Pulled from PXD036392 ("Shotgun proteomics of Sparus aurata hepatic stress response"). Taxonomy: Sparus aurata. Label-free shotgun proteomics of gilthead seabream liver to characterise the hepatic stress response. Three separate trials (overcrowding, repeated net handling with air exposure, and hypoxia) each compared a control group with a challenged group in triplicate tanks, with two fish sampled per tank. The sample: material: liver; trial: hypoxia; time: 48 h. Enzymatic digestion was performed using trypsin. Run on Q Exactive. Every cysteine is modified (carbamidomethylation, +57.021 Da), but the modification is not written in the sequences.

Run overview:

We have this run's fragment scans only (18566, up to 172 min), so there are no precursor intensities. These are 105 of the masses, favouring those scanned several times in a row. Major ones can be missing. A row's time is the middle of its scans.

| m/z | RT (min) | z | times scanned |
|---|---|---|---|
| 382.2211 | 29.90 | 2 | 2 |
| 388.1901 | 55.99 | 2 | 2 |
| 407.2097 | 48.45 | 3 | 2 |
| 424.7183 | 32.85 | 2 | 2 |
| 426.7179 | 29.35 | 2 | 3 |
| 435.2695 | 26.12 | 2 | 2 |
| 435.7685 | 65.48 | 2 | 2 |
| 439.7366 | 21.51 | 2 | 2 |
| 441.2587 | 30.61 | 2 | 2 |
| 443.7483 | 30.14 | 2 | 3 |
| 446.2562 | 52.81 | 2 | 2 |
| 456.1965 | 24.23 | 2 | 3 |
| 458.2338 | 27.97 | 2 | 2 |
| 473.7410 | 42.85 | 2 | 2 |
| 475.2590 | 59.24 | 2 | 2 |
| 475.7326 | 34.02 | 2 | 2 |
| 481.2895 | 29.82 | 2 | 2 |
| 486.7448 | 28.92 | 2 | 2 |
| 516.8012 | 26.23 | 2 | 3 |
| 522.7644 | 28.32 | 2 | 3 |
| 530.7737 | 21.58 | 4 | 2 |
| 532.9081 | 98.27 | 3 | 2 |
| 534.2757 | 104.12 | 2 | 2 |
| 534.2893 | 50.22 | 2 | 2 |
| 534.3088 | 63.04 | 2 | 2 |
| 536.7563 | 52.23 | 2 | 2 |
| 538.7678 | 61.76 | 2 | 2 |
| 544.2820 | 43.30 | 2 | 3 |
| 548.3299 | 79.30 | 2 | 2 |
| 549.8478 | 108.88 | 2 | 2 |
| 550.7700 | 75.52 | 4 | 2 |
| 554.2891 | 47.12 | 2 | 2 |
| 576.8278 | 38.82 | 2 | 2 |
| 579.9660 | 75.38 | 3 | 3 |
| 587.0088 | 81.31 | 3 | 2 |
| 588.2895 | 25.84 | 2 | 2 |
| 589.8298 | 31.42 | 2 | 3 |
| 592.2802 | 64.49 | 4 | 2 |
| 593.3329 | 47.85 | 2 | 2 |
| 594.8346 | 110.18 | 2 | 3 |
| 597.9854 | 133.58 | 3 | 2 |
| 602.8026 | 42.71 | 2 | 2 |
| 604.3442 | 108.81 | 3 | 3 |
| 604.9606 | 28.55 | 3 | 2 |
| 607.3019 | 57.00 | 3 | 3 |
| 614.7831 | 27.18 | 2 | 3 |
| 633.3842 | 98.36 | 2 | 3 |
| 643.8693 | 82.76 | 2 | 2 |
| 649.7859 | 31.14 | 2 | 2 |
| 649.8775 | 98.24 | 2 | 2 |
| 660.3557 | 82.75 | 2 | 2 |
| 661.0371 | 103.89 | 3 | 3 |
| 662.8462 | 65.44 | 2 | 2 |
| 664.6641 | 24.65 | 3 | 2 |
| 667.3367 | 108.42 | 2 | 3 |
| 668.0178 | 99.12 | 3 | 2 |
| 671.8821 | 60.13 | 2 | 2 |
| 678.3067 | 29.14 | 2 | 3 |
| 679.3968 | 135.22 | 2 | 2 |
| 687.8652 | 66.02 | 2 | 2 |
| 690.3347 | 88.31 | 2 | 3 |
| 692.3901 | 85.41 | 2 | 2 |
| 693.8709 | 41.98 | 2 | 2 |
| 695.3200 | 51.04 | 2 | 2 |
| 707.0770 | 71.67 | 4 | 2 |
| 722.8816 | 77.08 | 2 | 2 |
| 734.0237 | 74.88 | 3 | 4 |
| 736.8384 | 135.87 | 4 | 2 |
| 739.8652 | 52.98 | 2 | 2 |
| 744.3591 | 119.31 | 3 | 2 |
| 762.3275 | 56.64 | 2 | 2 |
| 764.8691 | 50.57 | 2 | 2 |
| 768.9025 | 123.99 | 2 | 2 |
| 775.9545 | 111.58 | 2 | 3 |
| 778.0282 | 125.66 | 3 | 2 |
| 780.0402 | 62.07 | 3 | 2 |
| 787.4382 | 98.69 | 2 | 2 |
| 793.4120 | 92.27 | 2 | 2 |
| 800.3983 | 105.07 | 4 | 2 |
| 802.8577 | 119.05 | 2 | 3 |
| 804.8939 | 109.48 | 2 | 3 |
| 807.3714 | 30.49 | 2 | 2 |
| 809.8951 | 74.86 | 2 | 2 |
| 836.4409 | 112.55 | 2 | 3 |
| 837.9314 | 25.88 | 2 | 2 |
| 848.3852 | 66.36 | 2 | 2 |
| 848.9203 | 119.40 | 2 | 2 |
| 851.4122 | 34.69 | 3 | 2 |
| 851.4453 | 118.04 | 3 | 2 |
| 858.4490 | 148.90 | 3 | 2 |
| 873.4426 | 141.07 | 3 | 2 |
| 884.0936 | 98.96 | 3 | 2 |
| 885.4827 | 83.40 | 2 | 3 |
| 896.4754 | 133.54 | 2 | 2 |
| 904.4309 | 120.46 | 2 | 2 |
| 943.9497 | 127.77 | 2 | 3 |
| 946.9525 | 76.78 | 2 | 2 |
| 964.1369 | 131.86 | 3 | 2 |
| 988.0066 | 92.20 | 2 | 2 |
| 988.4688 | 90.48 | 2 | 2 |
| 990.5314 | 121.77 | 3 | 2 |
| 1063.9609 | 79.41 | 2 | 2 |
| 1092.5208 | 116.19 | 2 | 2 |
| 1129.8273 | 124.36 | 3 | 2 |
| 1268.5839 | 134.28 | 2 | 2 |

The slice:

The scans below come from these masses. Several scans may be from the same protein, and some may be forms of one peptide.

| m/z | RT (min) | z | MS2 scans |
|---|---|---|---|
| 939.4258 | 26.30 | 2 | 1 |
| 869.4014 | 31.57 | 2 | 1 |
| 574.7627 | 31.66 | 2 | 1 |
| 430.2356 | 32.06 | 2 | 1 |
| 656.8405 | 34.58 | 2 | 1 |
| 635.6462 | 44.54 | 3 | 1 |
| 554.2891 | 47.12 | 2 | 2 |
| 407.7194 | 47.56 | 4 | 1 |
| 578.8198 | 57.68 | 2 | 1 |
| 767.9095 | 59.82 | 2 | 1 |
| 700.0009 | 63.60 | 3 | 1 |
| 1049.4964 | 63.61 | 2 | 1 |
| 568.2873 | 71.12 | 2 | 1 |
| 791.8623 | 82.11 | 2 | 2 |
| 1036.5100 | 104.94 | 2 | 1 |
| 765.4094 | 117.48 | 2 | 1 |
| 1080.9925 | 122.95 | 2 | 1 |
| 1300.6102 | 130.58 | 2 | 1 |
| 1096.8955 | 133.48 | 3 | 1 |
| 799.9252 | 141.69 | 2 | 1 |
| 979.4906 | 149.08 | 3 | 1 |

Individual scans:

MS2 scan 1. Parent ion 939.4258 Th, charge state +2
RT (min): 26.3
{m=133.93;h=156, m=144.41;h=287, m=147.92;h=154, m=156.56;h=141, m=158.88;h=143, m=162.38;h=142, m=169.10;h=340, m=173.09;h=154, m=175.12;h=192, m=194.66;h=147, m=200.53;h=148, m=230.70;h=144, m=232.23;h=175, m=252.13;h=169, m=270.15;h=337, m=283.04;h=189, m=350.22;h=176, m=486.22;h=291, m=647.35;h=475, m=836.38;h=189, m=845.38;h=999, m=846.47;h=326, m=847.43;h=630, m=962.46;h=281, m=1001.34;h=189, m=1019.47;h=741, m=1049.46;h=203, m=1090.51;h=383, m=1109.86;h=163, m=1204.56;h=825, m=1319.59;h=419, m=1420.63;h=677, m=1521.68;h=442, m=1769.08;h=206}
Sequence: TSPATTDGGAGDAETATAAGR
Posterior probability: 99%
From: Apoptotic chromatin condensation inducer 1b (acin1b, A0A671UR52)
Ions assigned: 169.10 internal PA, 173.09 internal AT, 175.12 y1, 252.13 internal PAT-H2O, 270.15 internal PAT, 486.22 internal PATTD, 647.35 y7, 836.38 y19-H2O 2+, 845.38 y19 2+, 847.43 y9, 962.46 y10, 1019.47 y11, 1090.51 y12, 1204.56 y14, 1319.59 y15, 1420.63 y16, 1521.68 y17

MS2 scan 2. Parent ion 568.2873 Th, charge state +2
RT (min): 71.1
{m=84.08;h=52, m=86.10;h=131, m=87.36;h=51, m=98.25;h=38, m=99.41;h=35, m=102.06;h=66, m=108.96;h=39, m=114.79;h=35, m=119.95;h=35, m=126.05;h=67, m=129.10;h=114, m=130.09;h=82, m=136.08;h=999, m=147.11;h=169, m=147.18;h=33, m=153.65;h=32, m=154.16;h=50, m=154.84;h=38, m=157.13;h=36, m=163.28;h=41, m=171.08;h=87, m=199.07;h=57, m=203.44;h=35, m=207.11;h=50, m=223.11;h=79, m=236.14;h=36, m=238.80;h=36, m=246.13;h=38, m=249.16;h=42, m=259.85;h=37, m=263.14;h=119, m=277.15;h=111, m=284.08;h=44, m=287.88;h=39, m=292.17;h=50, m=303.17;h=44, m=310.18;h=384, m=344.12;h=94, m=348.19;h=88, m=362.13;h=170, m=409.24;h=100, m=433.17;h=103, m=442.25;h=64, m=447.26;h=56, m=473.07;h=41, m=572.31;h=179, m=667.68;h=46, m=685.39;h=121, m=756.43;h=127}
Sequence: ESYAIYVYK
Posterior probability: 99%
From: Histone H2A (A0A671TSD9)
Ions assigned: 84.08 imm. K-NH3, 86.10 imm. L/I, 102.06 a1, 129.10 y1-H2O, 130.09 y1-NH3, 136.08 imm. Y, 147.11 y1, 199.07 b2-H2O, 249.16 internal IY-CO, 263.14 internal YV, 277.15 internal IY, 292.17 y2-H2O, 310.18 y2, 348.19 internal YAI, 362.13 b3-H2O, 409.24 y3, 433.17 b4-H2O, 447.26 internal AIYV, 572.31 y4, 685.39 y5, 756.43 y6

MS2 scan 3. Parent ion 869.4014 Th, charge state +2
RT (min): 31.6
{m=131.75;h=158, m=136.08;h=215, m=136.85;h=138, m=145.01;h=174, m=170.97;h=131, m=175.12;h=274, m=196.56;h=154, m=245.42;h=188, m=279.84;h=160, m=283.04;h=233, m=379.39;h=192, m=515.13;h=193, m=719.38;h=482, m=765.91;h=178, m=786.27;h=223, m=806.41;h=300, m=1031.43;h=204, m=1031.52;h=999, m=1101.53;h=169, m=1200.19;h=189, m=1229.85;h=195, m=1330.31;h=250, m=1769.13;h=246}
Sequence: YNGNSGNPQSPYGQVR
Posterior probability: 90%
From: Fibronectin (FN1, A0A671XPU4)
Ions assigned: 136.08 imm. Y, 175.12 y1, 719.38 y6, 806.41 y7, 1031.52 y9

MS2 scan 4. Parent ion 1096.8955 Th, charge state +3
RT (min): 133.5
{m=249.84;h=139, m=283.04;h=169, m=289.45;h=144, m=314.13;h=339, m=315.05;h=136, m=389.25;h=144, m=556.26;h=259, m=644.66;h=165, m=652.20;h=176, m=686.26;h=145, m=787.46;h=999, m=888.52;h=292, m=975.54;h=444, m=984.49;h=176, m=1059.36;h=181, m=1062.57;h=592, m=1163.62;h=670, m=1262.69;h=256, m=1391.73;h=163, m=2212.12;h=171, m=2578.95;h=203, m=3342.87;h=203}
Sequence: DSLPLTGTQATISDAPTDLEVTSSTPTSITIR
Posterior probability: 90%
From: Fibronectin (FN1, A0A671XPU4)
Ions assigned: 314.13 internal PTD, 389.25 y3, 556.26 internal PTDLE, 787.46 y7, 888.52 y8, 975.54 y9, 984.49 b10, 1062.57 y10, 1163.62 y11, 1262.69 y12, 1391.73 y13

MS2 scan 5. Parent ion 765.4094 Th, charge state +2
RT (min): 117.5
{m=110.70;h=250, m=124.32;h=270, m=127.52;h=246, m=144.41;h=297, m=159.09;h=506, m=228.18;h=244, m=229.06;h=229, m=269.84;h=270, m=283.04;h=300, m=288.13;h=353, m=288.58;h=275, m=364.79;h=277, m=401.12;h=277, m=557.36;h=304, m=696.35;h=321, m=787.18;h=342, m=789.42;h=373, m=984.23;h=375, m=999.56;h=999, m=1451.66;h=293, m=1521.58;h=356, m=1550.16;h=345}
Sequence: WTGSVPILQQWSK
Posterior probability: 90%
From: protein-glutamine gamma-glutamyltransferase (tgm2l, A0A671VEC6)
Ions assigned: 159.09 imm. W, 288.13 b2, 789.42 y6, 999.56 y8

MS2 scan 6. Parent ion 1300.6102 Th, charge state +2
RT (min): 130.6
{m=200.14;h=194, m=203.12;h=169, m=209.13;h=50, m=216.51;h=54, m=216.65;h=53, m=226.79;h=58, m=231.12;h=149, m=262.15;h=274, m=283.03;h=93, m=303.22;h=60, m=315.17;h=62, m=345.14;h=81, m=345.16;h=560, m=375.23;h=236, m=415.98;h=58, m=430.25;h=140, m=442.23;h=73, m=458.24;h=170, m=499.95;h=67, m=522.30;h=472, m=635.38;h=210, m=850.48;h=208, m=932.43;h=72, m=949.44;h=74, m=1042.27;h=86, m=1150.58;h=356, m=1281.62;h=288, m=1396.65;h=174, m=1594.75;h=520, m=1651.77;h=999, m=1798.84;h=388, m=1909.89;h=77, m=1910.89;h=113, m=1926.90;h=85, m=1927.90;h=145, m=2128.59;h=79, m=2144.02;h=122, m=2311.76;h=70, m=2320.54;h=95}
Sequence: MVNISEQFGPTDMGNESQIFISR
Posterior probability: 99%
From: Rab GDP dissociation inhibitor (GDI2, A0A671WSN2)
Ions assigned: 203.12 a2, 231.12 b2, 262.15 y2, 315.17 internal NIS, 345.14 internal SEQ, 345.16 b3, 375.23 y3, 430.25 a4, 458.24 b4, 522.30 y4, 635.38 y5, 850.48 y7, 949.44 b8, 1150.58 y10, 1281.62 y11, 1396.65 y12, 1594.75 y14, 1651.77 y15, 1798.84 y16, 1926.90 y17, 1927.90 y17 isotope

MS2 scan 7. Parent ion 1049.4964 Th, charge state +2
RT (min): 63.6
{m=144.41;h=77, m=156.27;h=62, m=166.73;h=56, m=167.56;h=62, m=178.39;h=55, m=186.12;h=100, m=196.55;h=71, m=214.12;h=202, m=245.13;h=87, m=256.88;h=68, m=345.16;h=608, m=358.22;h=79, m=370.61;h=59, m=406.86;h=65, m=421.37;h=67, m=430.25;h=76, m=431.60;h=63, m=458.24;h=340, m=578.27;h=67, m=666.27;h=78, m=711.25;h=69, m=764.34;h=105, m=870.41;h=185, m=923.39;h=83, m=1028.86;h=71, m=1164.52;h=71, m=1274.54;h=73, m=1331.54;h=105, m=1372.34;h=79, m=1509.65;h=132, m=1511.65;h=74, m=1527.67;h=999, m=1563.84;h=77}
Sequence: NVMLLPVGSSDDGAHSQNEK
Posterior probability: 90%
From: Cytosolic non-specific dipeptidase (CNDP2, A0A671W6L7)
Ions assigned: 186.12 a2, 214.12 b2, 245.13 internal ML, 345.16 b3, 358.22 internal MLL, 430.25 a4, 458.24 b4, 666.27 y13 2+, 764.34 y15 2+, 870.41 y8, 1331.54 y13, 1509.65 y15-H2O, 1527.67 y15

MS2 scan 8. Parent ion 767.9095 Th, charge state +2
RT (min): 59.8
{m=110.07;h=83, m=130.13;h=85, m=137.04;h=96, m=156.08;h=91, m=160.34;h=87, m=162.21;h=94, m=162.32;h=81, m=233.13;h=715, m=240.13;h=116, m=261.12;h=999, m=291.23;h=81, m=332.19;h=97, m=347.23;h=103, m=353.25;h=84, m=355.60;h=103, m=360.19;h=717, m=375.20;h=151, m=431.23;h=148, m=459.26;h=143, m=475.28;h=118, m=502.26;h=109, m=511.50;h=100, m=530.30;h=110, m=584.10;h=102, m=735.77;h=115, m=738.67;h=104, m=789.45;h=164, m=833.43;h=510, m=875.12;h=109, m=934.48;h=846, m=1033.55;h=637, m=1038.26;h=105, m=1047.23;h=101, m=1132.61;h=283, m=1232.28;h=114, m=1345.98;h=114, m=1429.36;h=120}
Sequence: AAPYVVTGSVDQTVK
Posterior probability: 99%
From: Lissencephaly-1 homolog (pafah1b1, A0A671X6F5)
Ions assigned: 240.13 b3, 347.23 y3, 360.19 internal PYV, 431.23 internal APYV, 459.26 internal PYVV, 475.28 y4, 502.26 b5, 833.43 y8, 934.48 y9, 1033.55 y10, 1132.61 y11

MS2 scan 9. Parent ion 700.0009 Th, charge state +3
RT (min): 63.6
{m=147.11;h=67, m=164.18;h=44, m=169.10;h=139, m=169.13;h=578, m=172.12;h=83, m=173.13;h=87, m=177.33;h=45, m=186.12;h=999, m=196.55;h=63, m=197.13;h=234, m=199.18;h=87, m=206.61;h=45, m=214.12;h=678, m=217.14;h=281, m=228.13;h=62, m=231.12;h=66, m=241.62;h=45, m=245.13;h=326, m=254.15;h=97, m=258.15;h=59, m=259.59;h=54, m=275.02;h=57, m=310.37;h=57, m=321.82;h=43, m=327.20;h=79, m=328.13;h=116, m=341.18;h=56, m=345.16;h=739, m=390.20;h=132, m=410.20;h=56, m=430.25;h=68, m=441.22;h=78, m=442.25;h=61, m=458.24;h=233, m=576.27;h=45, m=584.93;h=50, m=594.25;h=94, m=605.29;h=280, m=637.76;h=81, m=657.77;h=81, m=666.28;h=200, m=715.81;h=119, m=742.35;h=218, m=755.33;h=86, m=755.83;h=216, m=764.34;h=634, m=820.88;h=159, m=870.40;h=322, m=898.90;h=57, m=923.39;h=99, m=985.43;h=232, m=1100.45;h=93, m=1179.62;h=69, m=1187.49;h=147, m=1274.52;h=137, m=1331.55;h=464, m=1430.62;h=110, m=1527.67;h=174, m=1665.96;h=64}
The same neutral mass as scan 7, at another charge and at about the same time. Recurring here: that scan's b2, b3, b4, y8, y13, y13 2+, y15 and y15 2+.
Sequence: NVMLLPVGSSDDGAHSQNEK
Posterior probability: 99%
From: Cytosolic non-specific dipeptidase (CNDP2, A0A671W6L7)
Ions assigned: 147.11 y1, 169.13 internal PV-CO, 186.12 a2, 197.13 internal PV, 214.12 b2, 217.14 internal ML-CO, 231.12 internal VM, 245.13 internal ML, 254.15 internal PVG, 258.15 y2-H2O, 328.13 b3-NH3, 341.18 internal PVGS, 345.16 b3, 390.20 y3, 430.25 a4, 441.22 b4-NH3, 458.24 b4, 594.25 y11 2+, 605.29 y5, 637.76 y12 2+, 657.77 y13-NH3 2+, 666.28 y13 2+, 715.81 y14 2+, 742.35 y6, 755.33 y15-H2O 2+, 755.83 y15-NH3 2+, 764.34 y15 2+, 820.88 y16 2+, 870.40 y8, 985.43 y9, 1100.45 y10, 1187.49 y11, 1274.52 y12, 1331.55 y13, 1430.62 y14, 1527.67 y15

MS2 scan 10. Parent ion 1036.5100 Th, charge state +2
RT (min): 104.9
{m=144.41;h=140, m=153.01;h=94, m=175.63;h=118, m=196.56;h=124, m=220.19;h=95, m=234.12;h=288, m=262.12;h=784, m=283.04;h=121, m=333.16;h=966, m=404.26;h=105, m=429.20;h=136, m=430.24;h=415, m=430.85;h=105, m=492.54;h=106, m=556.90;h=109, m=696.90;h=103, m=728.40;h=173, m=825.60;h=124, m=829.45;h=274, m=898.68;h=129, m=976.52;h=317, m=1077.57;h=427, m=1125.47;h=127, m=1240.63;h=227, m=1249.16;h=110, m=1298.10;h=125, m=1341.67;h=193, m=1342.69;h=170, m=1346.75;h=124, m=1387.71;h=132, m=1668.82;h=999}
Sequence: NFAAPTETYTFTGLQPGTR
Posterior probability: 99%
From: Fibronectin (FN1, A0A671XPU4)
Ions assigned: 234.12 a2, 262.12 b2, 333.16 b3, 429.20 internal PTET, 430.24 y4, 728.40 y7, 829.45 y8, 976.52 y9, 1077.57 y10, 1240.63 y11, 1341.67 y12, 1668.82 y15

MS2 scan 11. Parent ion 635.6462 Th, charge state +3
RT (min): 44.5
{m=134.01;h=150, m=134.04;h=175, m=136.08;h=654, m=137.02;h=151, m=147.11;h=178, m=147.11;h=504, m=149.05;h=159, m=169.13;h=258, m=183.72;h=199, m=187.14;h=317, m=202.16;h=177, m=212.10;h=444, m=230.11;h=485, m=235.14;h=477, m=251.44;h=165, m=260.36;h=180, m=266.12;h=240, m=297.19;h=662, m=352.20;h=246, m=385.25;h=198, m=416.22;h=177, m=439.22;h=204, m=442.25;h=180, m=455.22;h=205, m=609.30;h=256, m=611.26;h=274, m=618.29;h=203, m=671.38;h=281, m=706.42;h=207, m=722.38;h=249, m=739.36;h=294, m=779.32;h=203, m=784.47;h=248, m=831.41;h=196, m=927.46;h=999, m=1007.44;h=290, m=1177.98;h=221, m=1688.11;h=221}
Sequence: TLHQEILDDTKGDYEK
Posterior probability: 90%
From: Annexin (ANXA1, A0A671W6F6)
Ions assigned: 136.08 imm. Y, 147.11 y1, 187.14 a2, 352.20 b3, 439.22 y3, 609.30 b5, 611.26 y5, 722.38 b6, 739.36 y6

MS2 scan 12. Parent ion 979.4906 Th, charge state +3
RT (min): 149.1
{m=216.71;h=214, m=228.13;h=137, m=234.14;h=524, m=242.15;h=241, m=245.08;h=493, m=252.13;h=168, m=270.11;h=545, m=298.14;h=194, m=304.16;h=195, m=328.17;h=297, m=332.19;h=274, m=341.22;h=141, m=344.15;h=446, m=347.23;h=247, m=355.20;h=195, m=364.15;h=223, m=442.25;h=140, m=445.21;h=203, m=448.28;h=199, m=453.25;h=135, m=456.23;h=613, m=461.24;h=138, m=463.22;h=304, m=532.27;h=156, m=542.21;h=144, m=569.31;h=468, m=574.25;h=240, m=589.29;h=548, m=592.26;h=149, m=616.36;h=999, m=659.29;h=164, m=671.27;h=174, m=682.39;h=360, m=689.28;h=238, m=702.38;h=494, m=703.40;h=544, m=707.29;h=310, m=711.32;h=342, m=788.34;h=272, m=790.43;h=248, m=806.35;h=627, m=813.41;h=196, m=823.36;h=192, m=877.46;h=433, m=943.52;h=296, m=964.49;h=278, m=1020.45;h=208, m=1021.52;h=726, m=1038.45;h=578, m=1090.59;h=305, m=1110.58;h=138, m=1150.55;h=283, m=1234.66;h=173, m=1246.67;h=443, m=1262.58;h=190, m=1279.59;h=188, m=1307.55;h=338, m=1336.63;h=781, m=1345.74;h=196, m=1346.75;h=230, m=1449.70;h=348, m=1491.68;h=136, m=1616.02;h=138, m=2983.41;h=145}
Sequence: EDVFTDVPMVQLLLGEEGSSSSPATISK
Posterior probability: 99%
From: Fibrinogen alpha chain (fga, A0A671UFZ0)
Ions assigned: 228.13 internal VQ, 234.14 y2, 242.15 internal QL, 245.08 b2, 328.17 internal VPM, 341.22 internal VQL, 344.15 b3, 347.23 y3, 364.15 internal FTD, 448.28 y4, 456.23 internal PMVQ, 463.22 internal DVFT, 569.31 internal PMVQL, 574.25 b5-H2O, 592.26 b5, 616.36 y6, 682.39 internal PMVQLL, 689.28 b6-H2O, 703.40 y7, 707.29 b6, 788.34 b7-H2O, 790.43 y8, 806.35 b7, 877.46 y9, 964.49 y10, 1021.52 y11, 1150.55 y12, 1262.58 y13-NH3, 1279.59 y13, 1336.63 y14, 1449.70 y15

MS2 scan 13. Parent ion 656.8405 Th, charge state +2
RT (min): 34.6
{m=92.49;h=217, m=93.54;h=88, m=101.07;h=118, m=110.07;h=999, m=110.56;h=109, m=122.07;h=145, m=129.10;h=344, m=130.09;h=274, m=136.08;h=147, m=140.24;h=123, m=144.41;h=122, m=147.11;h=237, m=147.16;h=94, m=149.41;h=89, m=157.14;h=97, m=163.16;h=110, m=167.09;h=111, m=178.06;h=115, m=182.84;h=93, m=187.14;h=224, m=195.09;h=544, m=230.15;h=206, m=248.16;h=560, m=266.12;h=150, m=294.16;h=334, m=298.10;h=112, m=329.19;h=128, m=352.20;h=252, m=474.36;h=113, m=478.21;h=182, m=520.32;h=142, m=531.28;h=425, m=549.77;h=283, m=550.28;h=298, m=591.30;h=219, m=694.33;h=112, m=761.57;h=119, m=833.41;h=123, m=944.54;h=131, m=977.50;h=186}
Sequence: TLHQEILDDTK
Posterior probability: 99%
From: Annexin (ANXA1, A0A671W6F6)
Ions assigned: 101.07 imm. Q, 110.07 imm. H, 129.10 y1-H2O, 130.09 y1-NH3, 147.11 y1, 187.14 a2, 230.15 y2-H2O, 248.16 y2, 266.12 internal HQ, 352.20 b3, 478.21 y4, 549.77 y9 2+, 550.28 y9 2+ isotope, 591.30 y5, 833.41 y7
Likely also present: GHVLLHCTPEQYPESAK (3+), giving 195.09 b2, 294.16 b3, 520.32 b5, 531.28 y5, 694.33 y6

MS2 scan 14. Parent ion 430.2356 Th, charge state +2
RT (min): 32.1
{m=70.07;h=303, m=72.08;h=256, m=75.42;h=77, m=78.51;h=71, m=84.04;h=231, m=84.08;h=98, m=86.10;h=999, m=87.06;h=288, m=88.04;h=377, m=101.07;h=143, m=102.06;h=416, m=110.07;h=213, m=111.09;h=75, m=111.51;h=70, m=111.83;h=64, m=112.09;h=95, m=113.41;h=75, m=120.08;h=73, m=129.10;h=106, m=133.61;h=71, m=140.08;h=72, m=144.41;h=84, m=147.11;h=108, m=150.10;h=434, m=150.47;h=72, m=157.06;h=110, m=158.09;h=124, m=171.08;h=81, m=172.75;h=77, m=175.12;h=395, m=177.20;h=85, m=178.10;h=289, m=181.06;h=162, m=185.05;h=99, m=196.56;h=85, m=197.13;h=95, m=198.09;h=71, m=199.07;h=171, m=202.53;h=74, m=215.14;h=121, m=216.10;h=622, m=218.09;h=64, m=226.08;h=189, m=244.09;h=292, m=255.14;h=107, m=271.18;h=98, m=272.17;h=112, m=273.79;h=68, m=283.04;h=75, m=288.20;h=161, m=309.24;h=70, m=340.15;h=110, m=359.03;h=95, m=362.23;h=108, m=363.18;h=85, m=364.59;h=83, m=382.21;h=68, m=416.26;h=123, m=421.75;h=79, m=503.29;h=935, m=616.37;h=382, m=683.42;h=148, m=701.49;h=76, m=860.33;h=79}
Sequence: NELSQLR
Posterior probability: 90%
From: Large ribosomal subunit protein uL29 (RPL35, A0A671U4S3)
Ions assigned: 84.04 imm. E-H2O, 86.10 imm. L/I, 87.06 a1, 101.07 imm. Q, 102.06 imm. E, 112.09 imm. R-NH3, 158.09 y1-NH3, 175.12 y1, 216.10 a2, 226.08 b2-H2O, 244.09 b2, 271.18 y2-NH3, 288.20 y2, 340.15 b3-NH3, 416.26 y3, 503.29 y4, 616.37 y5

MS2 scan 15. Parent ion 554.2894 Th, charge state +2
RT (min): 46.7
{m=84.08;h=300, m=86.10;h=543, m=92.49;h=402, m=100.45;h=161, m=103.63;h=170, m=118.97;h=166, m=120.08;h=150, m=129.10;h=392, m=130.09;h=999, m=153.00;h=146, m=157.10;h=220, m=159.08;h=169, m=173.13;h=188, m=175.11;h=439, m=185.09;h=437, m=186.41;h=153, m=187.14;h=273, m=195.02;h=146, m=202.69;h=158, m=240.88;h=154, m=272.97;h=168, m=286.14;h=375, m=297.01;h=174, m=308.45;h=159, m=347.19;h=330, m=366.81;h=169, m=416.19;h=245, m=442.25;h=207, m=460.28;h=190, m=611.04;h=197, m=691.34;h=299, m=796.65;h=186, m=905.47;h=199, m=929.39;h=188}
Sequence: TTTLCALAEK
Posterior probability: 90%
From: alanine transaminase (Q6K0C2)
Ions assigned: 84.08 imm. K-NH3, 86.10 imm. L/I, 129.10 y1-H2O, 130.09 y1-NH3, 175.11 a2, 185.09 b2-H2O, 286.14 b3-H2O, 347.19 y3, 416.19 internal CALA, 460.28 y4, 691.34 y6, 905.47 y8

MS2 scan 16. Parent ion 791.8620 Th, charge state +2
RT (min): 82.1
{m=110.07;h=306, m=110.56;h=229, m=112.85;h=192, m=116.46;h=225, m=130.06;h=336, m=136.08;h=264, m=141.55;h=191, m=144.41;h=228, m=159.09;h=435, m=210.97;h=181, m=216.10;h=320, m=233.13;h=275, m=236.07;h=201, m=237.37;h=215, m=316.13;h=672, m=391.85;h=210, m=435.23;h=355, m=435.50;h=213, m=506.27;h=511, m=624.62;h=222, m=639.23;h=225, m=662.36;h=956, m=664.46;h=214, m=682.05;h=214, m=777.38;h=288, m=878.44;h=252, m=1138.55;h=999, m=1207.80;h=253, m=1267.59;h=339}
Sequence: WEEPYTDGVAPYR
Posterior probability: 99%
From: protein-glutamine gamma-glutamyltransferase (tgm2l, A0A671VEC6)
Ions assigned: 136.08 imm. Y, 159.09 imm. W, 316.13 b2, 435.23 y3, 506.27 y4, 662.36 y6, 777.38 y7, 878.44 y8, 1138.55 y10, 1267.59 y11

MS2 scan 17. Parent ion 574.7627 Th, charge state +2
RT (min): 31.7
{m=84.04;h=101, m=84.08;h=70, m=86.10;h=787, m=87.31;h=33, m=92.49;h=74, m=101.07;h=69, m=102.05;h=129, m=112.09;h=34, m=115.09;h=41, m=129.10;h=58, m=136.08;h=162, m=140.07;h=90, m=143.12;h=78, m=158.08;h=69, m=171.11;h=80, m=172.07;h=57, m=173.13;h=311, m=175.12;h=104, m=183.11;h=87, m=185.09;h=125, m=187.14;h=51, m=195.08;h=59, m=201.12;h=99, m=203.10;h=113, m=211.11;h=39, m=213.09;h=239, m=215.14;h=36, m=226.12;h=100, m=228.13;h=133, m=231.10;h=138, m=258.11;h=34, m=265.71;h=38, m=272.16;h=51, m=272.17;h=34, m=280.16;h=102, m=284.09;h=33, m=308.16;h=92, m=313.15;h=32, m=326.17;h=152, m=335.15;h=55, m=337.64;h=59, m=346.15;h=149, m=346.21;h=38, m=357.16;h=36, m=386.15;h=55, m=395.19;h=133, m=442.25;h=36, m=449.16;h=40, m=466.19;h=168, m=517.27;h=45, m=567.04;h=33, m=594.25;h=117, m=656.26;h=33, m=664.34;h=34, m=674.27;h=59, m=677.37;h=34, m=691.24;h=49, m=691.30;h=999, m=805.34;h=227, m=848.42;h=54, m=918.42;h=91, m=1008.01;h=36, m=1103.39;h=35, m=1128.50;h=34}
Sequence: ETLNPQMCR
Posterior probability: 99%
From: Uncharacterized protein (LOC115574503, A0A671X3S2)
Ions assigned: 84.04 imm. E-H2O, 86.10 imm. L/I, 101.07 imm. Q, 102.05 a1, 112.09 imm. R-NH3, 175.12 y1, 187.14 internal TL-CO, 203.10 a2, 213.09 b2-H2O, 215.14 internal TL, 226.12 internal PQ, 228.13 internal LN, 231.10 b2, 326.17 b3-H2O, 335.15 y2, 337.64 y5-NH3 2+, 346.15 y5 2+, 357.16 internal PQM, 449.16 y3-NH3, 466.19 y3, 594.25 y4, 674.27 y5-NH3, 691.30 y5, 805.34 y6, 918.42 y7

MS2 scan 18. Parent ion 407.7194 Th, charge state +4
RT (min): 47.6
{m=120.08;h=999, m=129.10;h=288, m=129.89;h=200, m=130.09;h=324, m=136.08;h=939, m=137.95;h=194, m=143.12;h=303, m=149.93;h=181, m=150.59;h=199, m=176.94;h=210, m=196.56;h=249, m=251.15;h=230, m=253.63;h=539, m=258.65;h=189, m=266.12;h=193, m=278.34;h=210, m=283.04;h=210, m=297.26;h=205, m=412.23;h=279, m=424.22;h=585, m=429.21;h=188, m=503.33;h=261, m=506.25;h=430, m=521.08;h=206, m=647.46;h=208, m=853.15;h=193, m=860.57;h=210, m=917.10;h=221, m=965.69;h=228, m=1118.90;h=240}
Sequence: HRPDLIDYDSLRK
Posterior probability: 90%
From: Actinin alpha 4 (ACTN4, A0A671WKF9)
Ions assigned: 129.10 y1-H2O, 130.09 y1-NH3, 136.08 imm. Y, 253.63 b4 2+, 424.22 b7 2+, 503.33 y4, 506.25 b4

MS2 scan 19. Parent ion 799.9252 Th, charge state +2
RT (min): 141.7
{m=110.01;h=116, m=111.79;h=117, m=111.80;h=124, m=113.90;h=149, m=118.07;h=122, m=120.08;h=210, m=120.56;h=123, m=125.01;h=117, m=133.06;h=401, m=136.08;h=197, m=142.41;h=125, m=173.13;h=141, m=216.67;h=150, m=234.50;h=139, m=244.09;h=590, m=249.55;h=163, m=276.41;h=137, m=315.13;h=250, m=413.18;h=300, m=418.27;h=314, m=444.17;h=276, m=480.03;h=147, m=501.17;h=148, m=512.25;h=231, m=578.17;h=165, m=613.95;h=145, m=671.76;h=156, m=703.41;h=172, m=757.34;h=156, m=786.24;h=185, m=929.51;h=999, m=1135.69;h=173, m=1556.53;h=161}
Sequence: DQAELLPEWVSLAK
Posterior probability: 90%
From: Methylmalonyl-CoA mutase, mitochondrial (MMUT, A0A671UGK9)
Ions assigned: 244.09 b2, 315.13 b3, 413.18 internal PEW, 418.27 y4, 444.17 b4, 512.25 internal PEWV, 703.41 y6, 929.51 y8

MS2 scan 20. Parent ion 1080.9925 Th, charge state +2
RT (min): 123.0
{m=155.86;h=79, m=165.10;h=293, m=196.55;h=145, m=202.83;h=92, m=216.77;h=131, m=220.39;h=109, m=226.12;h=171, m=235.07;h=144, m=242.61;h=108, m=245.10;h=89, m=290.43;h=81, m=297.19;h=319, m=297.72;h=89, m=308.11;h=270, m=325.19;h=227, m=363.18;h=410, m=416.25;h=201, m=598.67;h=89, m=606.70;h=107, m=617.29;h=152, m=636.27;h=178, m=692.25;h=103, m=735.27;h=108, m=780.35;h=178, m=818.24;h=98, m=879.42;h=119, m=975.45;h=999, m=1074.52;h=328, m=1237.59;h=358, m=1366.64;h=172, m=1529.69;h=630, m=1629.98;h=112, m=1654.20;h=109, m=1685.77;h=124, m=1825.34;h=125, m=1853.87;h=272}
Sequence: FCPAGVYEYVPLETGDGMR
Posterior probability: 99%
From: Electron transfer flavoprotein-ubiquinone oxidoreductase (ETFDH, A0A671VQ53)
Ions assigned: 226.12 internal PAG, 308.11 b2, 325.19 internal PAGV, 363.18 y3, 617.29 internal PAGVYE, 636.27 y6, 975.45 y9, 1074.52 y10, 1237.59 y11, 1366.64 y12, 1529.69 y13, 1685.77 y15, 1853.87 y17

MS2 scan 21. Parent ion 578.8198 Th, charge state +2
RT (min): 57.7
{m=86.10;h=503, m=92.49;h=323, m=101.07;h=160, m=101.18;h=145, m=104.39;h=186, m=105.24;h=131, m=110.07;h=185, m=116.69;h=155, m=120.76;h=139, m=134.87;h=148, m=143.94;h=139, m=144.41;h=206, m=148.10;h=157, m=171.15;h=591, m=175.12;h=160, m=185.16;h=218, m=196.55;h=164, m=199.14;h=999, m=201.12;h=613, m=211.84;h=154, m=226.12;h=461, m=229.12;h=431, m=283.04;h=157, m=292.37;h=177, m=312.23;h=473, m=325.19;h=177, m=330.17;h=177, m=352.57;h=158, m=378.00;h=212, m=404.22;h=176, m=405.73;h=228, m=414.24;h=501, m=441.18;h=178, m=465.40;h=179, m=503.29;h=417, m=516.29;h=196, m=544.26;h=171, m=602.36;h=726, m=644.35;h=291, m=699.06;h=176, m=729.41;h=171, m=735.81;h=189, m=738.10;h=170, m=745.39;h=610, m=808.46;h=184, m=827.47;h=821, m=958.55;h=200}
Sequence: DLTPQVVSAAR
Posterior probability: 99%
From: Vinculin (VCL, A0A671YIS2)
Ions assigned: 86.10 imm. L/I, 101.07 imm. Q, 175.12 y1, 201.12 a2, 229.12 b2, 325.19 internal PQV, 330.17 b3, 404.22 y4, 405.73 y8-NH3 2+, 414.24 y8 2+, 503.29 y5, 602.36 y6, 827.47 y8
Likely also present: VVLVTGAGGGIGR (2+), giving 199.14 b2, 312.23 b3, 516.29 y6, 644.35 y8, 745.39 y9

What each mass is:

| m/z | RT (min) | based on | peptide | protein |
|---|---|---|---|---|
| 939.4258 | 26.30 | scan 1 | TSPATTDGGAGDAETATAAGR | acin1b |
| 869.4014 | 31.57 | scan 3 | YNGNSGNPQSPYGQVR | FN1 |
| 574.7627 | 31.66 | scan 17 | ETLNPQMCR | Uncharacterized protein (A0A671X3S2) |
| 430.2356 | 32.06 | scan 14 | NELSQLR | RPL35 |
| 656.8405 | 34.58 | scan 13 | TLHQEILDDTK | ANXA1 |
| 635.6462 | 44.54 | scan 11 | TLHQEILDDTKGDYEK | ANXA1 |
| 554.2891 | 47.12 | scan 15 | TTTLCALAEK | alanine transaminase (Q6K0C2) |
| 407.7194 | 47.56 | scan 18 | HRPDLIDYDSLRK | ACTN4 |
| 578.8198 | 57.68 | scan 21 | DLTPQVVSAAR | VCL |
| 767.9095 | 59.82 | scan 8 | AAPYVVTGSVDQTVK | pafah1b1 |
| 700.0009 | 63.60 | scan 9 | NVMLLPVGSSDDGAHSQNEK | CNDP2 |
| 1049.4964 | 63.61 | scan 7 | NVMLLPVGSSDDGAHSQNEK | CNDP2 |
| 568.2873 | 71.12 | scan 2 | ESYAIYVYK | Histone H2A (A0A671TSD9) |
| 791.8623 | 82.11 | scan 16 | WEEPYTDGVAPYR | tgm2l |
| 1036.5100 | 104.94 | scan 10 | NFAAPTETYTFTGLQPGTR | FN1 |
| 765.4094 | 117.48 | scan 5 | WTGSVPILQQWSK | tgm2l |
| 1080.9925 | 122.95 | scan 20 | FCPAGVYEYVPLETGDGMR | ETFDH |
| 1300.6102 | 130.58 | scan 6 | MVNISEQFGPTDMGNESQIFISR | GDI2 |
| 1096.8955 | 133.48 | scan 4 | DSLPLTGTQATISDAPTDLEVTSSTPTSITIR | FN1 |
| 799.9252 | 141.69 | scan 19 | DQAELLPEWVSLAK | MMUT |
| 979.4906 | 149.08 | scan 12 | EDVFTDVPMVQLLLGEEGSSSSPATISK | fga |

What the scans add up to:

- Scans 3, 4 and 10: 3 peptides of Fibronectin (FN1, A0A671XPU4). These scans cover residues 1499-1530, 1925-1943 and 2091-2106 of its 2413 residues.
- Scans 5 and 16: 2 peptides of protein-glutamine gamma-glutamyltransferase (tgm2l, A0A671VEC6). These scans cover residues 302-327 of its 760 residues.
- Scans 11 and 13: 2 peptides of Annexin (ANXA1, A0A671W6F6). These scans cover residues 346-361 of its 370 residues.